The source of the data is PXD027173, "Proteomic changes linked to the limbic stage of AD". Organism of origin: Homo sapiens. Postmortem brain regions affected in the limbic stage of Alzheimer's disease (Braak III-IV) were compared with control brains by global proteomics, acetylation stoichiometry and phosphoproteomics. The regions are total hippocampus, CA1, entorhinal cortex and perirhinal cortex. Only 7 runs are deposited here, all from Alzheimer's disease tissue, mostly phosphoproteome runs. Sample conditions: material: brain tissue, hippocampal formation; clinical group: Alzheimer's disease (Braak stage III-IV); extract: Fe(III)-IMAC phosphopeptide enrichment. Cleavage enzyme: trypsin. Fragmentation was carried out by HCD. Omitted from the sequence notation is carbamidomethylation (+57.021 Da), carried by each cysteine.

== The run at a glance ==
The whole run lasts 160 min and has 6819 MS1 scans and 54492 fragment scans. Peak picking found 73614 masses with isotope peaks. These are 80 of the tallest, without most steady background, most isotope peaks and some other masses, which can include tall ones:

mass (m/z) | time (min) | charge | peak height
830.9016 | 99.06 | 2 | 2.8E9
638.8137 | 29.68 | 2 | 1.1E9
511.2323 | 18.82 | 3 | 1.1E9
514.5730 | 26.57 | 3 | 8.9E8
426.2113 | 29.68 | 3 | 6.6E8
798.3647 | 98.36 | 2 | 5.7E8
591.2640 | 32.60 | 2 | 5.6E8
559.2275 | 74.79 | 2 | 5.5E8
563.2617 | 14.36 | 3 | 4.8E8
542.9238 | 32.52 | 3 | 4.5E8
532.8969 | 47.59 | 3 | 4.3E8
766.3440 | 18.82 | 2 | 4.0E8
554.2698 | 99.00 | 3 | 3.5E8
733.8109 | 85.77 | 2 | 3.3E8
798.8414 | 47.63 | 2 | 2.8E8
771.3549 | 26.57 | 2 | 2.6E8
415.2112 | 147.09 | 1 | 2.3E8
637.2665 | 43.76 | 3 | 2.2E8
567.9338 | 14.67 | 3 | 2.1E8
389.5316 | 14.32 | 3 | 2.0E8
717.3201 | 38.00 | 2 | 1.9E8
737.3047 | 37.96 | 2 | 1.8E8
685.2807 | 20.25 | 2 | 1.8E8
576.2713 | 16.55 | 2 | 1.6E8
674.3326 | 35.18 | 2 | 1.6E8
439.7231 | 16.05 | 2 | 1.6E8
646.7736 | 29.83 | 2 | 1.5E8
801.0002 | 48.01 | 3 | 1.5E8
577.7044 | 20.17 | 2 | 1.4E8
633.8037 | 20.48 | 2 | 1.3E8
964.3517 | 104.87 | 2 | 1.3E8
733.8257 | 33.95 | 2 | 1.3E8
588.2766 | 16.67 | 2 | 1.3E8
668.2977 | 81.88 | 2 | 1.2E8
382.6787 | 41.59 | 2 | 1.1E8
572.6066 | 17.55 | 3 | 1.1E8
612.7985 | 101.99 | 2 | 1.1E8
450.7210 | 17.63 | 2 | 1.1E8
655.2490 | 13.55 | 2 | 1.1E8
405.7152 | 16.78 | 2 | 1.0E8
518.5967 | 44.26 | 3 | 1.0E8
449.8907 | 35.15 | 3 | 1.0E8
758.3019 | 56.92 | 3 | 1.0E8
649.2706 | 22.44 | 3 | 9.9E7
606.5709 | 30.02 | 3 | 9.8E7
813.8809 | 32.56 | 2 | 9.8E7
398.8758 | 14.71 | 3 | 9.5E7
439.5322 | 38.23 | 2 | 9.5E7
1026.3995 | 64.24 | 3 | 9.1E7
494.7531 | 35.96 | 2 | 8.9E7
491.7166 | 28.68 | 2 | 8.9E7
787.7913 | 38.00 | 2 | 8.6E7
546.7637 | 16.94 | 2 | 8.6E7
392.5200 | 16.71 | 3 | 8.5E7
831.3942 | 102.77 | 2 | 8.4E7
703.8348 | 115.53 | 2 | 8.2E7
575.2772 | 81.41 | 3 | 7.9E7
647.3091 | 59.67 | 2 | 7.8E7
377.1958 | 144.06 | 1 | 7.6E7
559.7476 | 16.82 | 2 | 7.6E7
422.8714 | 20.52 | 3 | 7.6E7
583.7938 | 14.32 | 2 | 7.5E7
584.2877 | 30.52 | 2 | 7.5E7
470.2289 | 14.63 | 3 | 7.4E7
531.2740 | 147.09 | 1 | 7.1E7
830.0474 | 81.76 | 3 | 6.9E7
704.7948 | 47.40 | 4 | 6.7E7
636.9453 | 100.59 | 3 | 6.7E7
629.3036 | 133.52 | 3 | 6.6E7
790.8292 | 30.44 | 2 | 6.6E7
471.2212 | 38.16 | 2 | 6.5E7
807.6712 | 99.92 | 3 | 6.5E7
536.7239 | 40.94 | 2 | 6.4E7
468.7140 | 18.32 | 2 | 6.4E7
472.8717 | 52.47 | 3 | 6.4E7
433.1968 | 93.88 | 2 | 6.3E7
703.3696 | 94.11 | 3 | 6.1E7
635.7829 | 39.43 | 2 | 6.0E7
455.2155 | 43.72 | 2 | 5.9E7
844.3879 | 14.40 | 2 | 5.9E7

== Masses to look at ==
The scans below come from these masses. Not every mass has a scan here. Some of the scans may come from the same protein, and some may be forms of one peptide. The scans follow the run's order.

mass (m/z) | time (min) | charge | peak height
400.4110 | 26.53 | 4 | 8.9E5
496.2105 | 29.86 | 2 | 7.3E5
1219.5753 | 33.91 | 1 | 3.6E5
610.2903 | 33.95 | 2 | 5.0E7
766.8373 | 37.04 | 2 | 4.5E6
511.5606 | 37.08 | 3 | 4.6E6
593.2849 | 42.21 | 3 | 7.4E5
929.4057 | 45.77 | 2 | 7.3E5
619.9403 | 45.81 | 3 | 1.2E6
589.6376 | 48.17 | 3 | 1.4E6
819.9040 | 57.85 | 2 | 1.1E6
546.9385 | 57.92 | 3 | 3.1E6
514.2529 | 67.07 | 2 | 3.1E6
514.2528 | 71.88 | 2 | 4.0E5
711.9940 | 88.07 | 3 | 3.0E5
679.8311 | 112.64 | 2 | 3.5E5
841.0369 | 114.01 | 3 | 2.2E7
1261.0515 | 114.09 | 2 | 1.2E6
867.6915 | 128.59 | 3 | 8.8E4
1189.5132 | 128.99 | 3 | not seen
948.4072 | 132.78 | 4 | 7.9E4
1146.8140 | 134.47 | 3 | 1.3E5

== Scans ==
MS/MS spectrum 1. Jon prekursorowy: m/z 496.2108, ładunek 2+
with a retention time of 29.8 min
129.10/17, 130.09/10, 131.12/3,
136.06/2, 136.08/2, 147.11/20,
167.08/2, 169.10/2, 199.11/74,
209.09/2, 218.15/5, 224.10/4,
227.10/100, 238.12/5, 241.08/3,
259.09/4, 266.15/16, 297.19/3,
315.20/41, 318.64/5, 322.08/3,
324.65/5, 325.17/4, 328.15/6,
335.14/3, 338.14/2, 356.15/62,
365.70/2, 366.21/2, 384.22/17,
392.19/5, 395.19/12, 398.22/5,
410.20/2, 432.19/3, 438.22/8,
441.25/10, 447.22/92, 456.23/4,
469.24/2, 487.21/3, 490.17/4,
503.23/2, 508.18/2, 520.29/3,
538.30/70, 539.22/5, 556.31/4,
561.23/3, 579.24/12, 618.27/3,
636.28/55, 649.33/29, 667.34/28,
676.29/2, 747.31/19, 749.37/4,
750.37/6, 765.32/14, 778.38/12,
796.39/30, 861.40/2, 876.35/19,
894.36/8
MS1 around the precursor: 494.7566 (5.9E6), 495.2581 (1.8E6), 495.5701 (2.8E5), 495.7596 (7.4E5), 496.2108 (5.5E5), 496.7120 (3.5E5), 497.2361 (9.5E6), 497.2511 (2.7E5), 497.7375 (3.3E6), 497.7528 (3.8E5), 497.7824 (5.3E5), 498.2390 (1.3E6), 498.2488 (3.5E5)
Ranking:
  PEEPGS(+79.97)PAK 99%
From: Beta-adducin (ADD2, P35612)
Fragment annotation:
227.10  b2
447.22  precursor-H3PO4++
199.11  a2
538.30  y6-H3PO4
356.15  b3
636.28  y6
315.20  y3
796.39  y8-H3PO4
667.34  y7-H3PO4
147.11  y1
747.31  y7-H2O
876.35  y8-H2O
384.22  y4-H3PO4
129.10  y1-H2O
765.32  y7
579.24  b6-H3PO4
130.09  y1-NH3
441.25  y5-H3PO4
894.36  y8
328.15  a3
218.15  y2
318.64  y6++
539.22  y5
259.09  EE internal
490.17  PGS(+79.97)PA internal
297.19  y3-H2O
618.27  y6-H2O
322.08  PGS(+79.97) internal
241.08  EE-H2O internal
487.21  precursor-H2O++
676.29  b7-H3PO4
169.10  PA internal
209.09  b2-H2O
338.14  b3-H2O

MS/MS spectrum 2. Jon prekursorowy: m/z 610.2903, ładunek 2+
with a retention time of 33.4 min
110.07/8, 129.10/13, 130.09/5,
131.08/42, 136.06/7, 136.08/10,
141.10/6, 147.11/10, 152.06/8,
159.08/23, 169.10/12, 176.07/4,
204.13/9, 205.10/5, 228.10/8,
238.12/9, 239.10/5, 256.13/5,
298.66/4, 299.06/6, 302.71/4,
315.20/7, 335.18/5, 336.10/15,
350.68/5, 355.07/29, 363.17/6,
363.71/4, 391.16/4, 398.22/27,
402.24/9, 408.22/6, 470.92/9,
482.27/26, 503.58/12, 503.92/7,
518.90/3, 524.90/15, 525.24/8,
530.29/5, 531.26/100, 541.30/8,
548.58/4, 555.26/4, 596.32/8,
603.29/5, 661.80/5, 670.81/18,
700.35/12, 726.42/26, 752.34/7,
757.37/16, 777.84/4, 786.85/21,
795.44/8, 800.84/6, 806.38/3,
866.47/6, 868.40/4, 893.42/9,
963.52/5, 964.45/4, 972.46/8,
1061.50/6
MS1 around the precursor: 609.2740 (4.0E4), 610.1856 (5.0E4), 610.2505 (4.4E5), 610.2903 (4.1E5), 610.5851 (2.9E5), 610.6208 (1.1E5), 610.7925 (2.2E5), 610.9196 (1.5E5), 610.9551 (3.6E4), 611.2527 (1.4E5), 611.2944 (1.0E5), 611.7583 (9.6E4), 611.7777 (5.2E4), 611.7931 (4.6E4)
Ranking:
  SAPAS(+79.97)PVQSPAK 99%
From: Beta-adducin (ADD2, P35612)
Fragment annotation:
531.26  y10++
131.08  a2
398.22  y8-H3PO4++
726.42  y7
482.27  y10-H3PO4++
159.08  b2
336.10  PAS(+79.97) internal
129.10  y1-H2O
169.10  AP internal
147.11  y1
238.12  b3-H2O
893.42  y8
402.24  y4
795.44  y8-H3PO4
315.20  y3
1061.50  y10
141.10  AP-CO internal
866.47  y9-H3PO4
256.13  b3
963.52  y10-H3PO4
530.29  y5
130.09  y1-NH3
964.45  y9
363.71  y7++

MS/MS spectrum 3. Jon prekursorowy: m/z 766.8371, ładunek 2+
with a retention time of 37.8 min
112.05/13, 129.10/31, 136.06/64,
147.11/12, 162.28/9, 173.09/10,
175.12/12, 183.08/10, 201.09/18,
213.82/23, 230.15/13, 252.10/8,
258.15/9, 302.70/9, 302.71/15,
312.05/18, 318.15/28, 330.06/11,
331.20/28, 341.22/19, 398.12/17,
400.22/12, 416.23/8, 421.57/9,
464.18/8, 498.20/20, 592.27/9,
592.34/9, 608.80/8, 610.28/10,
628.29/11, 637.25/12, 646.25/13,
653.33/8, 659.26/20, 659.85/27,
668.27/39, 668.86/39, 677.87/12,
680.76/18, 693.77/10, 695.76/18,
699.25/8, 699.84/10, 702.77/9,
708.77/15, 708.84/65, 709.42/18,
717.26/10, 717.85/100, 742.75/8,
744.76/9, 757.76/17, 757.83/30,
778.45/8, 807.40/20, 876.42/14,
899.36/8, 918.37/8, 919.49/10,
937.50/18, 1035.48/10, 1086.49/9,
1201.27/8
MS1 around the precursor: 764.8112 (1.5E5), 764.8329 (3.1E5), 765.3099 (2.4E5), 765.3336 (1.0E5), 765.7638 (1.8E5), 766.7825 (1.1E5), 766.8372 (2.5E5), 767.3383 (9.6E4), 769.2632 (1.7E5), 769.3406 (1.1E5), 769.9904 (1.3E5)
Ranking:
  EAETKS(+79.97)PLVS(+79.97)PSK 90%
  EAETKS(+79.97)PLVSPS(+79.97)K 5%
Positional isomers that this scan does not fully resolve.
From: Beta-adducin (ADD2, P35612)
Fragment annotation for the first candidate:
717.85  precursor-H3PO4++
129.10  y1-H2O
757.83  precursor-H2O++
331.20  y3
807.40  y7
498.20  y4
201.09  b2
937.50  b9-H3PO4
709.42  y7-H3PO4
876.42  y8-H3PO4
147.11  y1
400.22  y4-H3PO4
628.29  b6-H3PO4
173.09  a2
183.08  b2-H2O
1035.48  b9
653.33  y12-H3PO4++

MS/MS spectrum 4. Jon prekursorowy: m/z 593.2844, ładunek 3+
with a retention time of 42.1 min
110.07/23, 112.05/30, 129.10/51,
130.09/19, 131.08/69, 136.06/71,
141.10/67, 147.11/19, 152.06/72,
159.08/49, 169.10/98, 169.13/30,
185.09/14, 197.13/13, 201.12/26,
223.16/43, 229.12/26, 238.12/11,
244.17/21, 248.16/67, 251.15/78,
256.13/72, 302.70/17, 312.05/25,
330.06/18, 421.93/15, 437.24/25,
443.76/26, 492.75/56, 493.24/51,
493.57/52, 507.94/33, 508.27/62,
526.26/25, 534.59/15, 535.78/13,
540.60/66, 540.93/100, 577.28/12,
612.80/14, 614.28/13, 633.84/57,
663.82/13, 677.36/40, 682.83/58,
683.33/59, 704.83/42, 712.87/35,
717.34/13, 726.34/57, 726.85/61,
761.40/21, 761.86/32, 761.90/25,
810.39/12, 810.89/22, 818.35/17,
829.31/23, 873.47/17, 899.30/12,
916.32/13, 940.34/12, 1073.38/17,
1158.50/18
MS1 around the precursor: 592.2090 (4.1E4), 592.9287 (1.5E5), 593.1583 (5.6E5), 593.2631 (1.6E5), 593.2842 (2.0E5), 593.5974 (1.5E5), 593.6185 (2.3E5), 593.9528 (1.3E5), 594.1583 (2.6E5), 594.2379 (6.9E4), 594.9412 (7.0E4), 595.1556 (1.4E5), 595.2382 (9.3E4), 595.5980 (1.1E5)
Relative to scan 2, the neutral mass is about 558.27 Da heavier. Recurring here: that scan's b2, b3 and y1. Shifted by that mass, divided by the ion's charge: that scan's y3 to 873.47 (y8 here), y10++ to 810.39 (y15++ here).
Ranking:
  SAPASPVQS(+79.97)PAKEAETK 99%
From: Beta-adducin (ADD2, P35612)
Fragment annotation:
540.93  y15+++ isotope
256.13  b3
131.08  a2
248.16  y2
540.60  y15+++
726.85  y13++ isotope
683.33  y12++ isotope
682.83  y12++
633.84  y12-H3PO4++
726.34  y13++
129.10  y1-H2O
493.24  b6-H2O
159.08  b2
677.36  y13-H3PO4++
712.87  y14-H3PO4++
761.86  y14++
761.90  y15-H3PO4++ isotope
437.24  y8++
810.89  y15++ isotope
761.40  y15-H3PO4++
130.09  y1-NH3
147.11  y1
873.47  y8
717.34  y13-H2O++
535.78  y10-H3PO4++
810.39  y15++
577.28  y5
238.12  b3-H2O

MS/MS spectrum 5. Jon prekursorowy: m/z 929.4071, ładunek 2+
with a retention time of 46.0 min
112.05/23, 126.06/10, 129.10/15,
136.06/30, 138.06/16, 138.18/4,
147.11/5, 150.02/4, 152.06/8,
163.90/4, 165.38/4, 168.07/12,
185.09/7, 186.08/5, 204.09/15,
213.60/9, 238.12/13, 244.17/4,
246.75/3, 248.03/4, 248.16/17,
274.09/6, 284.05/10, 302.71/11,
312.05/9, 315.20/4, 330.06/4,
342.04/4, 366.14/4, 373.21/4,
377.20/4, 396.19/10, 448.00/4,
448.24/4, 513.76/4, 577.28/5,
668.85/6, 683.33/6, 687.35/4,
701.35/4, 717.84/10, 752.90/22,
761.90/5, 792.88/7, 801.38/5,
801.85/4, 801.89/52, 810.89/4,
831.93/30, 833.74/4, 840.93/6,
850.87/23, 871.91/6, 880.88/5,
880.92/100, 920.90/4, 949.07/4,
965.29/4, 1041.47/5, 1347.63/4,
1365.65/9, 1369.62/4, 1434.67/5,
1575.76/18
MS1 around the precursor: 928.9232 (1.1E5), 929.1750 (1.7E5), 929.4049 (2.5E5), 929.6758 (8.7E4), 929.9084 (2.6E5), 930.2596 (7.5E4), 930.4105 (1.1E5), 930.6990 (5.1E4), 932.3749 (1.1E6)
Against scan 4, the neutral mass is about 79.97 Da heavier. Recurring here: scan 4's y1, y2 and y5. Moved by the same mass, divided by the ion's charge: that scan's y14++ to 801.85.
Ranking:
  SAPAS(+79.97)PVQS(+79.97)PAKEAETK 85%
  something unlisted 15%
From: Beta-adducin (ADD2, P35612)
Fragment annotation:
248.16  y2
129.10  y1-H2O
238.12  b3-H2O
396.19  b5-H3PO4
801.38  y15-H3PO4++
577.28  y5
147.11  y1
377.20  y3
448.24  y4
801.85  y14++
920.90  precursor-NH3++

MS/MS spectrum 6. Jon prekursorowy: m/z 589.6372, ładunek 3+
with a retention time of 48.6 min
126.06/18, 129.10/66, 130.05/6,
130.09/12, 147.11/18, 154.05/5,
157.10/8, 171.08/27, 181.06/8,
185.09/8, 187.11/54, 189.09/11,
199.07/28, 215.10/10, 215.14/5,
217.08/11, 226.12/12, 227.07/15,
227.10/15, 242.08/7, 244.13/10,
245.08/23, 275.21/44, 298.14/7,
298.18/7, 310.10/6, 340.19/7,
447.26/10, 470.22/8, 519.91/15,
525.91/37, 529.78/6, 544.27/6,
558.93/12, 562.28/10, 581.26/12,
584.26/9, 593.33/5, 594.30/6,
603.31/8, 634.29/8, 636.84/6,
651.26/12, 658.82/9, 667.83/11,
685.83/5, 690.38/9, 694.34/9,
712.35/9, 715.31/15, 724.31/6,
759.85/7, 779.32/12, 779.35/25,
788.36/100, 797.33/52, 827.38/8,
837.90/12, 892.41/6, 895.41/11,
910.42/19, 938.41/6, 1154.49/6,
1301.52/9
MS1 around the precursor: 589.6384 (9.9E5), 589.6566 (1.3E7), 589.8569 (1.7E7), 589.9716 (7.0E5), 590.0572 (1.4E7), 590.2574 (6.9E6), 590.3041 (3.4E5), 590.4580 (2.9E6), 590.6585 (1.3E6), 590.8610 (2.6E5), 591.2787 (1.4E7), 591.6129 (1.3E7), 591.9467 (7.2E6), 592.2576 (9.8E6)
Ranking:
  SPLVSPSKS(+79.97)LEEGTKK 45%
  SPLVSPS(+79.97)KSLEEGTKK 35%
  SPLVS(+79.97)PSKSLEEGTKK 10%
  SPLVSPSKSLEEGT(+79.97)KK 5%
Positional isomers that this scan does not fully resolve.
From: Beta-adducin (ADD2, P35612)
Fragment annotation for the first candidate:
129.10  y1-H2O
275.21  y2
147.11  y1
130.09  y1-NH3
185.09  b2
157.10  a2
298.18  b3
636.84  y12-H3PO4++
685.83  y12++
593.33  y11-H3PO4++

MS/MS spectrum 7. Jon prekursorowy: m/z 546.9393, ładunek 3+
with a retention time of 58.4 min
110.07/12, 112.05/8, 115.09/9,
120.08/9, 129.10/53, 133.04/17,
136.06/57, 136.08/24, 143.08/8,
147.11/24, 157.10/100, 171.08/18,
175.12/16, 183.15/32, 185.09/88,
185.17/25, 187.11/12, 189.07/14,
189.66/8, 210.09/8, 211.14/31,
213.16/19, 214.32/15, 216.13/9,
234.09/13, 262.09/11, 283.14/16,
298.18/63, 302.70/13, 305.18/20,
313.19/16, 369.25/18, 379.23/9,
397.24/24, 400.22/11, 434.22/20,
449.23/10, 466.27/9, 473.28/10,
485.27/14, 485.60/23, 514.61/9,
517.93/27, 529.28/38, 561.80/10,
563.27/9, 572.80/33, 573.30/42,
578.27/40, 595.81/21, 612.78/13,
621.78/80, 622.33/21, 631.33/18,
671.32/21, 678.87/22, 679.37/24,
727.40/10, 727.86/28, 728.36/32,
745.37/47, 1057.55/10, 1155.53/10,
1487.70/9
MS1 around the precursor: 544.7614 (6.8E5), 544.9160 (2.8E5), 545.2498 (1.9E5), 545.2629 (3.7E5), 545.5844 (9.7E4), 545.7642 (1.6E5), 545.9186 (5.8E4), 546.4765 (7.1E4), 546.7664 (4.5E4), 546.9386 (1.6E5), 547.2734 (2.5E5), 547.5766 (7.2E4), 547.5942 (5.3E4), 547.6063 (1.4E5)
Ranking:
  SPLVSPSKS(+79.97)LEEGTK 95%
From: Beta-adducin (ADD2, P35612)
Fragment annotation:
157.10  a2
185.09  b2
621.78  y11++
298.18  b3
129.10  y1-H2O
745.37  y7-H3PO4
573.30  y11-H3PO4++ isotope
578.27  y10++
529.28  y10-H3PO4++
572.80  y11-H3PO4++
183.15  PL-CO internal
728.36  y13++ isotope
211.14  PL internal
727.86  y13++
517.93  y14+++
185.17  LV-CO internal
147.11  y1
397.24  b4
679.37  y13-H3PO4++ isotope
678.87  y13-H3PO4++
622.33  y12-H3PO4++
671.32  y12++
305.18  y3
434.22  y4
213.16  LV internal
369.25  a4
313.19  PSK internal
612.78  y11-H2O++
187.11  VS internal
400.22  SPSK internal
727.40  y14-H3PO4++
1057.55  y10-H3PO4
1155.53  y10
216.13  SK internal
379.23  b4-H2O
563.27  y5
466.27  b5-H2O

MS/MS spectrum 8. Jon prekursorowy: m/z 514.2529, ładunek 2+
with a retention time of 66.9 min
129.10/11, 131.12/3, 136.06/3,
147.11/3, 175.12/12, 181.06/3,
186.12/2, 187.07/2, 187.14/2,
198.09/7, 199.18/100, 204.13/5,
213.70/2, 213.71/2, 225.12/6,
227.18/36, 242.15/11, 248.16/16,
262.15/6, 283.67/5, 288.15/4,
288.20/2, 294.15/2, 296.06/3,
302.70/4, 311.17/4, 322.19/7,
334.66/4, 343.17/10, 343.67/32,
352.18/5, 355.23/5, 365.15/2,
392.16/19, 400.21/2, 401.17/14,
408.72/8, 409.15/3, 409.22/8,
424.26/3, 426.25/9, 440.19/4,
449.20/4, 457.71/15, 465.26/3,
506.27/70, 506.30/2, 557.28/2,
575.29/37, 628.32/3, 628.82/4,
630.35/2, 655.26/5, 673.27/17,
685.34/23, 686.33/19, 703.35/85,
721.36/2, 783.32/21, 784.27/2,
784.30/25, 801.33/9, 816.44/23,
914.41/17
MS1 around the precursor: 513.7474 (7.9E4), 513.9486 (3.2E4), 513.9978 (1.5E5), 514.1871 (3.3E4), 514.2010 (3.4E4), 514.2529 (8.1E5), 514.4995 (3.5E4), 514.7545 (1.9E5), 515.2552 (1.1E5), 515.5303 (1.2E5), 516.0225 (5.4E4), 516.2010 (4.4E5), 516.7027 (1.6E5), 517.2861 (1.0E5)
Ranking:
  ILQS(+79.97)PSFR 99%
From: Beta-adducin (ADD2, P35612)
Fragment annotation:
199.18  a2
703.35  y6-H3PO4
506.27  y4
575.29  y5-H3PO4
227.18  b2
784.30  y6-NH3
816.44  y7-H3PO4
783.32  y6-H2O
392.16  y6-H2O++
914.41  y7
673.27  y5
457.71  y7++
401.17  y6++
175.12  y1
242.15  LQ internal
801.33  y6
409.22  y3
408.72  y7-H3PO4++
322.19  y2
655.26  y5-H2O
355.23  b3
352.18  y6-H3PO4++
449.20  y7-NH3++
288.15  y5-H3PO4++
409.15  LQS(+79.97) internal
424.26  b4-H3PO4
465.26  precursor-H3PO4++
296.06  QS(+79.97) internal

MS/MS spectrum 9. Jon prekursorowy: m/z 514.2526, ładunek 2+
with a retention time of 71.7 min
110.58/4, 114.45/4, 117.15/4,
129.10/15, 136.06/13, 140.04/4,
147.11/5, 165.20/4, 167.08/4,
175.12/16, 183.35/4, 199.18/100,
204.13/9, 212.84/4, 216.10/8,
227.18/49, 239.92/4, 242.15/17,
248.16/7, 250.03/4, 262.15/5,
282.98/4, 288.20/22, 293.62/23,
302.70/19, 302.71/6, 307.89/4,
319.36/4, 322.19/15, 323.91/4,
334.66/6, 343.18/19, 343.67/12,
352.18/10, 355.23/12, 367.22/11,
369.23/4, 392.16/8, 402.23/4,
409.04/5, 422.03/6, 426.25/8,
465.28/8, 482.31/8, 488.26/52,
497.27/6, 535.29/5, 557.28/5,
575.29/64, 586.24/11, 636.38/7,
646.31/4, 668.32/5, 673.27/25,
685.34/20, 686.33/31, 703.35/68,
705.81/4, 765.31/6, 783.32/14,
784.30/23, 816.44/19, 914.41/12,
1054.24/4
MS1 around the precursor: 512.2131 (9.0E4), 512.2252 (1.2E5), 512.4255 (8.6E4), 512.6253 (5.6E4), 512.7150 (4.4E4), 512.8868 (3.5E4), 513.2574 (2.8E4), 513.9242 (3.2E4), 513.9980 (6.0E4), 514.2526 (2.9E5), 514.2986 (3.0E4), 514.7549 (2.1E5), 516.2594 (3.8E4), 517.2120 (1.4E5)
Same precursor as scan 8, but 5 min later. A modification may sit on another residue here, which would move the fragments between the two sites. Recurring here: that scan's b2, b3, y1, y2, y5 and y7.
Ranking:
  ILQSPS(+79.97)FR 99%
From: Beta-adducin (ADD2, P35612)
Fragment annotation:
199.18  a2
703.35  y6-H3PO4
575.29  y5-H3PO4
488.26  y4-H3PO4
227.18  b2
673.27  y5
293.62  y4++
784.30  y6-NH3
816.44  y7-H3PO4
242.15  LQ internal
175.12  y1
322.19  y2
783.32  y6-H2O
914.41  y7
355.23  b3
586.24  y4
352.18  y6-H3PO4++
216.10  QS internal
392.16  y6-H2O++

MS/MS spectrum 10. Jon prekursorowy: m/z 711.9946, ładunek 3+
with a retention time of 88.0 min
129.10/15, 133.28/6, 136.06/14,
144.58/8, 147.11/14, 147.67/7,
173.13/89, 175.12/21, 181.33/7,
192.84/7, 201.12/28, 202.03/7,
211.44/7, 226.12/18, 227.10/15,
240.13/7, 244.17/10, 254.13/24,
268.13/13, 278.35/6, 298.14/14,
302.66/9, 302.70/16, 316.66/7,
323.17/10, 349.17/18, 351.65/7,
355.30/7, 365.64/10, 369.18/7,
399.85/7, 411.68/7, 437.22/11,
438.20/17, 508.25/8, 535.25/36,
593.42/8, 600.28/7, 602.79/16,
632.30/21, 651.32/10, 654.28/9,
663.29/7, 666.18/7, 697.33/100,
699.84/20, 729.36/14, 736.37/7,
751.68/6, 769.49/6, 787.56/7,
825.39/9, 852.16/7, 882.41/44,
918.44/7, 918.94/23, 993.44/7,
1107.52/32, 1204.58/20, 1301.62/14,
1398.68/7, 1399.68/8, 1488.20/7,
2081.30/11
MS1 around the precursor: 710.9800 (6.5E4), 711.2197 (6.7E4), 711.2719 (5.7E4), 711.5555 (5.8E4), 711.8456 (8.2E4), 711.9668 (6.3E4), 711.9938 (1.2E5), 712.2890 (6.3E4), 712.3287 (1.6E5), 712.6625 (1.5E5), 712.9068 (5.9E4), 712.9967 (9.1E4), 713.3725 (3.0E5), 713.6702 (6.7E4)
Ranking:
  TVPEAAS(+79.97)PPPPQGQPYFDR 99%
From: Beta-adducin (ADD2, P35612)
Fragment annotation:
697.33  y5
173.13  a2
882.41  y7
1107.52  y9
201.12  b2
175.12  y1
1204.58  y10
699.84  y12++
349.17  y5++
226.12  PQ internal
602.79  y10++
227.10  PE internal
1301.62  y11
298.14  PEA internal
437.22  y3
651.32  y11++
323.17  PPQ internal
825.39  y6
508.25  PPQGQ internal
1399.68  y12 isotope
993.44  y8-NH3
369.18  PEAA internal
600.28  y4
1398.68  y12
918.44  y17-H3PO4++

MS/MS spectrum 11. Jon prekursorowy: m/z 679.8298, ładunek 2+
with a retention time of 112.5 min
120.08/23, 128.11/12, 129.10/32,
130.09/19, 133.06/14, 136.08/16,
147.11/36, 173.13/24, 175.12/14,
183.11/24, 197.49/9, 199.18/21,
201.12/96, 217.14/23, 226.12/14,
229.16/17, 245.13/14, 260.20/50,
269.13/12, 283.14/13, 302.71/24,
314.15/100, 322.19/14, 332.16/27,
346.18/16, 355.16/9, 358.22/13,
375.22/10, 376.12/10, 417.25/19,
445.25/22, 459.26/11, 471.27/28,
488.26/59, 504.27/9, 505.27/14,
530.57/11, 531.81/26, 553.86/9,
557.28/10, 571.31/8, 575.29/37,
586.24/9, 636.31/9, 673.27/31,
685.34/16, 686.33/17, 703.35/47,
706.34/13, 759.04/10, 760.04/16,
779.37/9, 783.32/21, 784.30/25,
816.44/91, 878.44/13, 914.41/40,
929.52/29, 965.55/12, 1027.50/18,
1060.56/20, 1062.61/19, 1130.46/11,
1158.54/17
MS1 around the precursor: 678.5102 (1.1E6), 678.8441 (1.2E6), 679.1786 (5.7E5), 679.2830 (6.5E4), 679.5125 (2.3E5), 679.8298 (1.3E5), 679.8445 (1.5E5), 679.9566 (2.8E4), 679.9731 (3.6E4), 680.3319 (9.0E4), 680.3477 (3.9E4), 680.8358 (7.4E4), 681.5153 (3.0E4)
Against scan 8, the neutral mass is about 331.15 Da heavier. Recurring here: scan 8's y1, y2, y5 and y7.
Ranking:
  VTMILQSPS(+79.97)FR 99%
From: Beta-adducin (ADD2, P35612)
Fragment annotation:
314.15  b3-H2O
201.12  b2
816.44  y7-H3PO4
488.26  y4-H3PO4
703.35  y6-H3PO4
914.41  y7
575.29  y5-H3PO4
673.27  y5
929.52  y8-H3PO4
332.16  b3
784.30  y6-NH3
183.11  b2-H2O
173.13  a2
120.08  imm. F
217.14  MI-CO internal
445.25  b4
783.32  y6-H2O
1060.56  y9-H3PO4
417.25  a4
1027.50  y8
1158.54  y9
346.18  TMI internal
245.13  MI internal
322.19  y2
175.12  y1
358.22  MIL internal
459.26  TMIL internal
586.24  y4

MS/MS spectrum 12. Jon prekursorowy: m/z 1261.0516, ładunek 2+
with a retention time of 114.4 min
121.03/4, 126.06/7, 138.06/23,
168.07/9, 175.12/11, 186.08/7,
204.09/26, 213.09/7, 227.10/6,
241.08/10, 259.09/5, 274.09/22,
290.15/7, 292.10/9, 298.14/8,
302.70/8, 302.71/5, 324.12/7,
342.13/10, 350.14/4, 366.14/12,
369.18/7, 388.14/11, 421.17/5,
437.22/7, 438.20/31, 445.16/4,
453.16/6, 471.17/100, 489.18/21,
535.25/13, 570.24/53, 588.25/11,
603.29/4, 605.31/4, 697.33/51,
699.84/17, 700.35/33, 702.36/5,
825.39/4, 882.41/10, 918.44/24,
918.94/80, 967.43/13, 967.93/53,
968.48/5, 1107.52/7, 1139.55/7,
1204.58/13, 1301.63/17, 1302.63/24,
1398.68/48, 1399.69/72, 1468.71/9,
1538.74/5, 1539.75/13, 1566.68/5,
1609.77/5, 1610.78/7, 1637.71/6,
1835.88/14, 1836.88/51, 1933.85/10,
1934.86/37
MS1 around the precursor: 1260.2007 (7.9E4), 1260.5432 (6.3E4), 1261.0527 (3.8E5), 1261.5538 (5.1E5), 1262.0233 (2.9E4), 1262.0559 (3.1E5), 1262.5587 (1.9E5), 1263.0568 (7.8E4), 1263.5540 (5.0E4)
Compared with scan 10, this peptide measures about 387.13 Da heavier. Recurring here: that scan's y5, y6, y7, y9, y10, y11, y12 and y12++. Shifted by that mass: that scan's b2 to 588.25 (b5 here).
Ranking:
  (+42.01)-SEETVPEAAS(+79.97)PPPPQGQPYFDR 99%
From: Beta-adducin (ADD2, P35612)
Fragment annotation:
471.17  b4-H2O
1399.69  y12 isotope
570.24  b5-H2O
697.33  y5
1398.68  y12
918.44  y17-H3PO4++
1302.63  y11 isotope
489.18  b4
1301.63  y11
699.84  y12++
1835.88  y17-H3PO4
967.43  y17++
1204.58  y10
175.12  y1
588.25  b5
388.14  b3
241.08  b2-H2O
1933.85  y17
882.41  y7
298.14  PEA internal
1610.78  y15-H3PO4 isotope
369.18  PEAA internal
437.22  y3
1107.52  y9
290.15  y2
227.10  PE internal
1538.74  y14-H3PO4
259.09  b2
1609.77  y15-H3PO4
605.31  PPPQGQ internal
825.39  y6

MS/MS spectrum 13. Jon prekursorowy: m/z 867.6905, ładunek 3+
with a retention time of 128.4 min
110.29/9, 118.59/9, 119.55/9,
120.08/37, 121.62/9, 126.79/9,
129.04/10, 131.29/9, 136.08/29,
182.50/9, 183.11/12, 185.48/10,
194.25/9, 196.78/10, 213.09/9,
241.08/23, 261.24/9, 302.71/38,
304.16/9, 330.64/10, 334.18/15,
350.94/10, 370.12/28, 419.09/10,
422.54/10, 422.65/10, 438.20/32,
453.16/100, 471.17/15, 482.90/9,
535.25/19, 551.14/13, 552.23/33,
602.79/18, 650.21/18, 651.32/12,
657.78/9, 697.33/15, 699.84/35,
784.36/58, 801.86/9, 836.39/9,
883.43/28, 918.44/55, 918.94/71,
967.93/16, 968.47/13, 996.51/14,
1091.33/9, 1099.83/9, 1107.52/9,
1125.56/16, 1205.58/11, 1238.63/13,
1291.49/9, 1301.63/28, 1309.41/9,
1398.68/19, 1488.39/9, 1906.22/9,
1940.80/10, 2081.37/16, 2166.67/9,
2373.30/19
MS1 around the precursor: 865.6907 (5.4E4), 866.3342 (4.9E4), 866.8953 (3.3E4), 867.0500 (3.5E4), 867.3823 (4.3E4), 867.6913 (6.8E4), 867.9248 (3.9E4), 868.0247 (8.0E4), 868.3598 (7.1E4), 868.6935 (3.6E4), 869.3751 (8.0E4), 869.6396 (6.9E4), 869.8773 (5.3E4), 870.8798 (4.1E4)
Against scan 12, the neutral mass is about 79.96 Da heavier. Recurring here: that scan's y5, y9, y11, y12 and y12++.
Ranking:
  (+42.01)-S(+79.97)EETVPEAAS(+79.97)PPPPQGQPYFDR 90%
From: Beta-adducin (ADD2, P35612)
Fragment annotation:
918.94  y17-H3PO4++ isotope
918.44  y17-H3PO4++
120.08  imm. F
699.84  y12++
136.08  imm. Y
1301.63  y11
370.12  b3-H3PO4
241.08  b2-H3PO4
1398.68  y12
650.21  b5-H2O
602.79  y10++
697.33  y5
471.17  b4-H3PO4
551.14  b4-H2O
651.32  y11++
1107.52  y9

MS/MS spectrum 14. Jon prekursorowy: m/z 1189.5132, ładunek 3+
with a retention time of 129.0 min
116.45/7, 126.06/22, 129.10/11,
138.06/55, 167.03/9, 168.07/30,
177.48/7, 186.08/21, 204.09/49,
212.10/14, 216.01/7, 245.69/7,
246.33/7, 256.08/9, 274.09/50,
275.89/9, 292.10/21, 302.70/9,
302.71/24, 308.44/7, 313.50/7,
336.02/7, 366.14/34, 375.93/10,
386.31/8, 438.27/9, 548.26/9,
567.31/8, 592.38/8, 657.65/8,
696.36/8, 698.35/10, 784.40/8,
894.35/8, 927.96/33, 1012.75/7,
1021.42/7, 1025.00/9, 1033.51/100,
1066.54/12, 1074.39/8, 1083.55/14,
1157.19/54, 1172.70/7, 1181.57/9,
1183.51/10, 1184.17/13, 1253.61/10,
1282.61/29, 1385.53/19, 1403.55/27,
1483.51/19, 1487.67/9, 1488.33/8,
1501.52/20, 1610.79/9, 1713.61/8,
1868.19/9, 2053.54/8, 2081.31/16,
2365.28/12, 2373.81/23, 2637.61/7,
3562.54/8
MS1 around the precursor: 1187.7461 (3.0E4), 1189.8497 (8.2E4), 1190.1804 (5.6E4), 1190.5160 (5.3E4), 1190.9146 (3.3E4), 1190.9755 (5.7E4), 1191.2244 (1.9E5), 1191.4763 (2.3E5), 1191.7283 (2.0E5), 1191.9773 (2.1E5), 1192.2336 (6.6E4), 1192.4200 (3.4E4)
Ranking:
  GDEDT(+79.97)KDDSEETVPNPFSQLTDQELEEYKK 40%
  GDEDTKDDS(+79.97)EETVPNPFSQLTDQELEEYKK 35%
  GDEDTKDDSEET(+79.97)VPNPFSQLTDQELEEYKK 15%
Positional isomers that this scan does not fully resolve.
From: Beta-adducin (ADD2, P35612)
Fragment annotation for the first candidate:
1033.51  y17++
927.96  y15++
1282.61  y10
1403.55  b13-H3PO4
1501.52  b13
1483.51  b13-H2O
1066.54  y8
129.10  y1-H2O
1183.51  precursor-H2O+++
698.35  y11++
1253.61  y21-H2O++
1025.00  y17-NH3++
1610.79  y13
438.27  y3
1181.57  y9
567.31  y4
1074.39  b10-H3PO4
696.36  y5

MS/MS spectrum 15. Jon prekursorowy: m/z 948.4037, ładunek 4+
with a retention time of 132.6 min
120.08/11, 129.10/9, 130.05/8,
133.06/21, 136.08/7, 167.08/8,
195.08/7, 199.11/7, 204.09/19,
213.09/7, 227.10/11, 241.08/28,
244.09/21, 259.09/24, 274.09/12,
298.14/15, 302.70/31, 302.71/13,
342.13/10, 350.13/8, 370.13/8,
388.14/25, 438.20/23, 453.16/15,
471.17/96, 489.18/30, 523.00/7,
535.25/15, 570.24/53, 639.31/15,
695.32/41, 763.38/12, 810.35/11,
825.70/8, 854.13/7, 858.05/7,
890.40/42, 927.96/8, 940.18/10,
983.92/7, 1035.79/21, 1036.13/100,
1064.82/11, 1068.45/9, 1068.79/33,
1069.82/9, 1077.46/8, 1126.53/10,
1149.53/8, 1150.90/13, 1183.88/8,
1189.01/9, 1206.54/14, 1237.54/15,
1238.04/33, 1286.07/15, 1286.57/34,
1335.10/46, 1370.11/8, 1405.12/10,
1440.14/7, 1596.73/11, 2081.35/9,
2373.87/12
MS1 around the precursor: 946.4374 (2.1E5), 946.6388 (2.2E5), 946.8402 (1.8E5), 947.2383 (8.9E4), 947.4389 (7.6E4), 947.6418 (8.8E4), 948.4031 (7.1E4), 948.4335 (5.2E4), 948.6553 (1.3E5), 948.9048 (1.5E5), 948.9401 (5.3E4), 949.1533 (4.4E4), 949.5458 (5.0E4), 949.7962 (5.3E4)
Compared with scan 12, this peptide measures about 1269.50 Da heavier. The peaks in common include scan 12's b2, b3 and b4.
Ranking:
  (+42.01)-SEETVPEAAS(+79.97)PPPPQGQPYFDRFSEDDPEYMR 90%
From: Beta-adducin (ADD2, P35612)
Fragment annotation:
471.17  b4-H2O
570.24  b5-H2O
695.32  y5
1286.57  y21++ isotope
1238.04  y20++ isotope
489.18  b4
241.08  b2-H2O
388.14  b3
259.09  b2
298.14  PEA internal
1237.54  y20++
1286.07  y21++
810.35  y6
120.08  imm. F
342.13  DPE internal
1189.01  y19++
1068.45  y27+++
130.05  b1
370.13  b3-H2O
983.92  y15++
1440.14  y25-H3PO4++
136.08  imm. Y

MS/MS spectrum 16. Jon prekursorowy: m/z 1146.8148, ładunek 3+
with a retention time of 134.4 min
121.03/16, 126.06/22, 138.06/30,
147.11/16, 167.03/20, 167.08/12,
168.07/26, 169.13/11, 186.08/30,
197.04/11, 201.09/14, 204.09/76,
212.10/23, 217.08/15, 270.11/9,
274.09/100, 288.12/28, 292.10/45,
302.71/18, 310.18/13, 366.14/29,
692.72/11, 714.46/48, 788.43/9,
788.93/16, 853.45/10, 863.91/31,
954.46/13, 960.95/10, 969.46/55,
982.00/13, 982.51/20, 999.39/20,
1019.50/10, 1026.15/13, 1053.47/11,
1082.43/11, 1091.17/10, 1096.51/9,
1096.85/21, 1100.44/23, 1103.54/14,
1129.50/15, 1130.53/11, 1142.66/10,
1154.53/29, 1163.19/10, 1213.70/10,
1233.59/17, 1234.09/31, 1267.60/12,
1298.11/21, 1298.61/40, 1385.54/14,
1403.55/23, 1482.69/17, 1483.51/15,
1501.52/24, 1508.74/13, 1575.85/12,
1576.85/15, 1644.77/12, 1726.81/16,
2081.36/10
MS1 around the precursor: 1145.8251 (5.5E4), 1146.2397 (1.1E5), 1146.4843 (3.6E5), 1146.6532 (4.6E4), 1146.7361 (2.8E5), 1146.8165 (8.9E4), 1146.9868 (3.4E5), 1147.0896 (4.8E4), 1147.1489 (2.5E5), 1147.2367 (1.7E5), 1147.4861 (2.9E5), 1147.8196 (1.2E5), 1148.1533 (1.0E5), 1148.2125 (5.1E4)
Ranking:
  GDEDT(+79.97)KDDSEETVPNPFSQLTDQELEEYK 45%
  GDEDTKDDS(+79.97)EETVPNPFSQLTDQELEEYK 40%
  something unlisted 15%
Positional isomers that this scan does not fully resolve.
From: Beta-adducin (ADD2, P35612)
Fragment annotation for the first candidate:
969.46  y16++
863.91  y14++
1154.53  y9
1501.52  b13
1403.55  b13-H3PO4
1482.69  y12
1726.81  y14
147.11  y1
1483.51  b13-H2O
310.18  y2
1267.60  y10
692.72  b12-H2O++
1053.47  y8
960.95  y16-NH3++

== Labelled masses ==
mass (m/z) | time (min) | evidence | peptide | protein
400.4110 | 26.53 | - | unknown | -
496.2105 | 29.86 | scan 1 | PEEPGS(+79.97)PAK | ADD2
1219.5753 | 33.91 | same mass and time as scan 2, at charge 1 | SAPAS(+79.97)PVQSPAK | ADD2
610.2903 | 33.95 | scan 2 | SAPAS(+79.97)PVQSPAK | ADD2
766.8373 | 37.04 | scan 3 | EAETKS(+79.97)PLVS(+79.97)PSK (site uncertain) | ADD2
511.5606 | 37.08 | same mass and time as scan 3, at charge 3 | EAETKS(+79.97)PLVS(+79.97)PSK (site uncertain) | ADD2
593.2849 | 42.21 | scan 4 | SAPASPVQS(+79.97)PAKEAETK | ADD2
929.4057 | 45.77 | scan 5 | SAPAS(+79.97)PVQS(+79.97)PAKEAETK | ADD2
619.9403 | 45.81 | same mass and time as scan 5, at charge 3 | SAPAS(+79.97)PVQS(+79.97)PAKEAETK | ADD2
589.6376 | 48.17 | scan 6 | SPLVSPSKS(+79.97)LEEGTKK (site uncertain) | ADD2
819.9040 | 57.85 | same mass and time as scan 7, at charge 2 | SPLVSPSKS(+79.97)LEEGTK | ADD2
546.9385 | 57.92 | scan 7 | SPLVSPSKS(+79.97)LEEGTK | ADD2
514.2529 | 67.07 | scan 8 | ILQS(+79.97)PSFR | ADD2
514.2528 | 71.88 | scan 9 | ILQSPS(+79.97)FR | ADD2
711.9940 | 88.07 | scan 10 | TVPEAAS(+79.97)PPPPQGQPYFDR | ADD2
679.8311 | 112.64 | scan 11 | VTMILQSPS(+79.97)FR | ADD2
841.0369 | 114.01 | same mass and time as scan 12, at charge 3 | (+42.01)-SEETVPEAAS(+79.97)PPPPQGQPYFDR | ADD2
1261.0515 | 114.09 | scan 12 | (+42.01)-SEETVPEAAS(+79.97)PPPPQGQPYFDR | ADD2
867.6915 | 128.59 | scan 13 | (+42.01)-S(+79.97)EETVPEAAS(+79.97)PPPPQGQPYFDR | ADD2
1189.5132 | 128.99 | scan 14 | GDEDT(+79.97)KDDSEETVPNPFSQLTDQELEEYKK (site uncertain) | ADD2
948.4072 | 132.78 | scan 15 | (+42.01)-SEETVPEAAS(+79.97)PPPPQGQPYFDRFSEDDPEYMR | ADD2
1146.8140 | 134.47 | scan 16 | GDEDT(+79.97)KDDSEETVPNPFSQLTDQELEEYK (site uncertain) | ADD2

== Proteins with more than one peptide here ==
- Scans 1, 2, 3, 4, 5, 6, 7, 8, 9, 10, 11, 12, 13, 14, 15 and 16: 13 peptides of Beta-adducin (ADD2, P35612). These scans cover residues 2-33, 54-64, 541-570 and 587-628 of its 726 residues.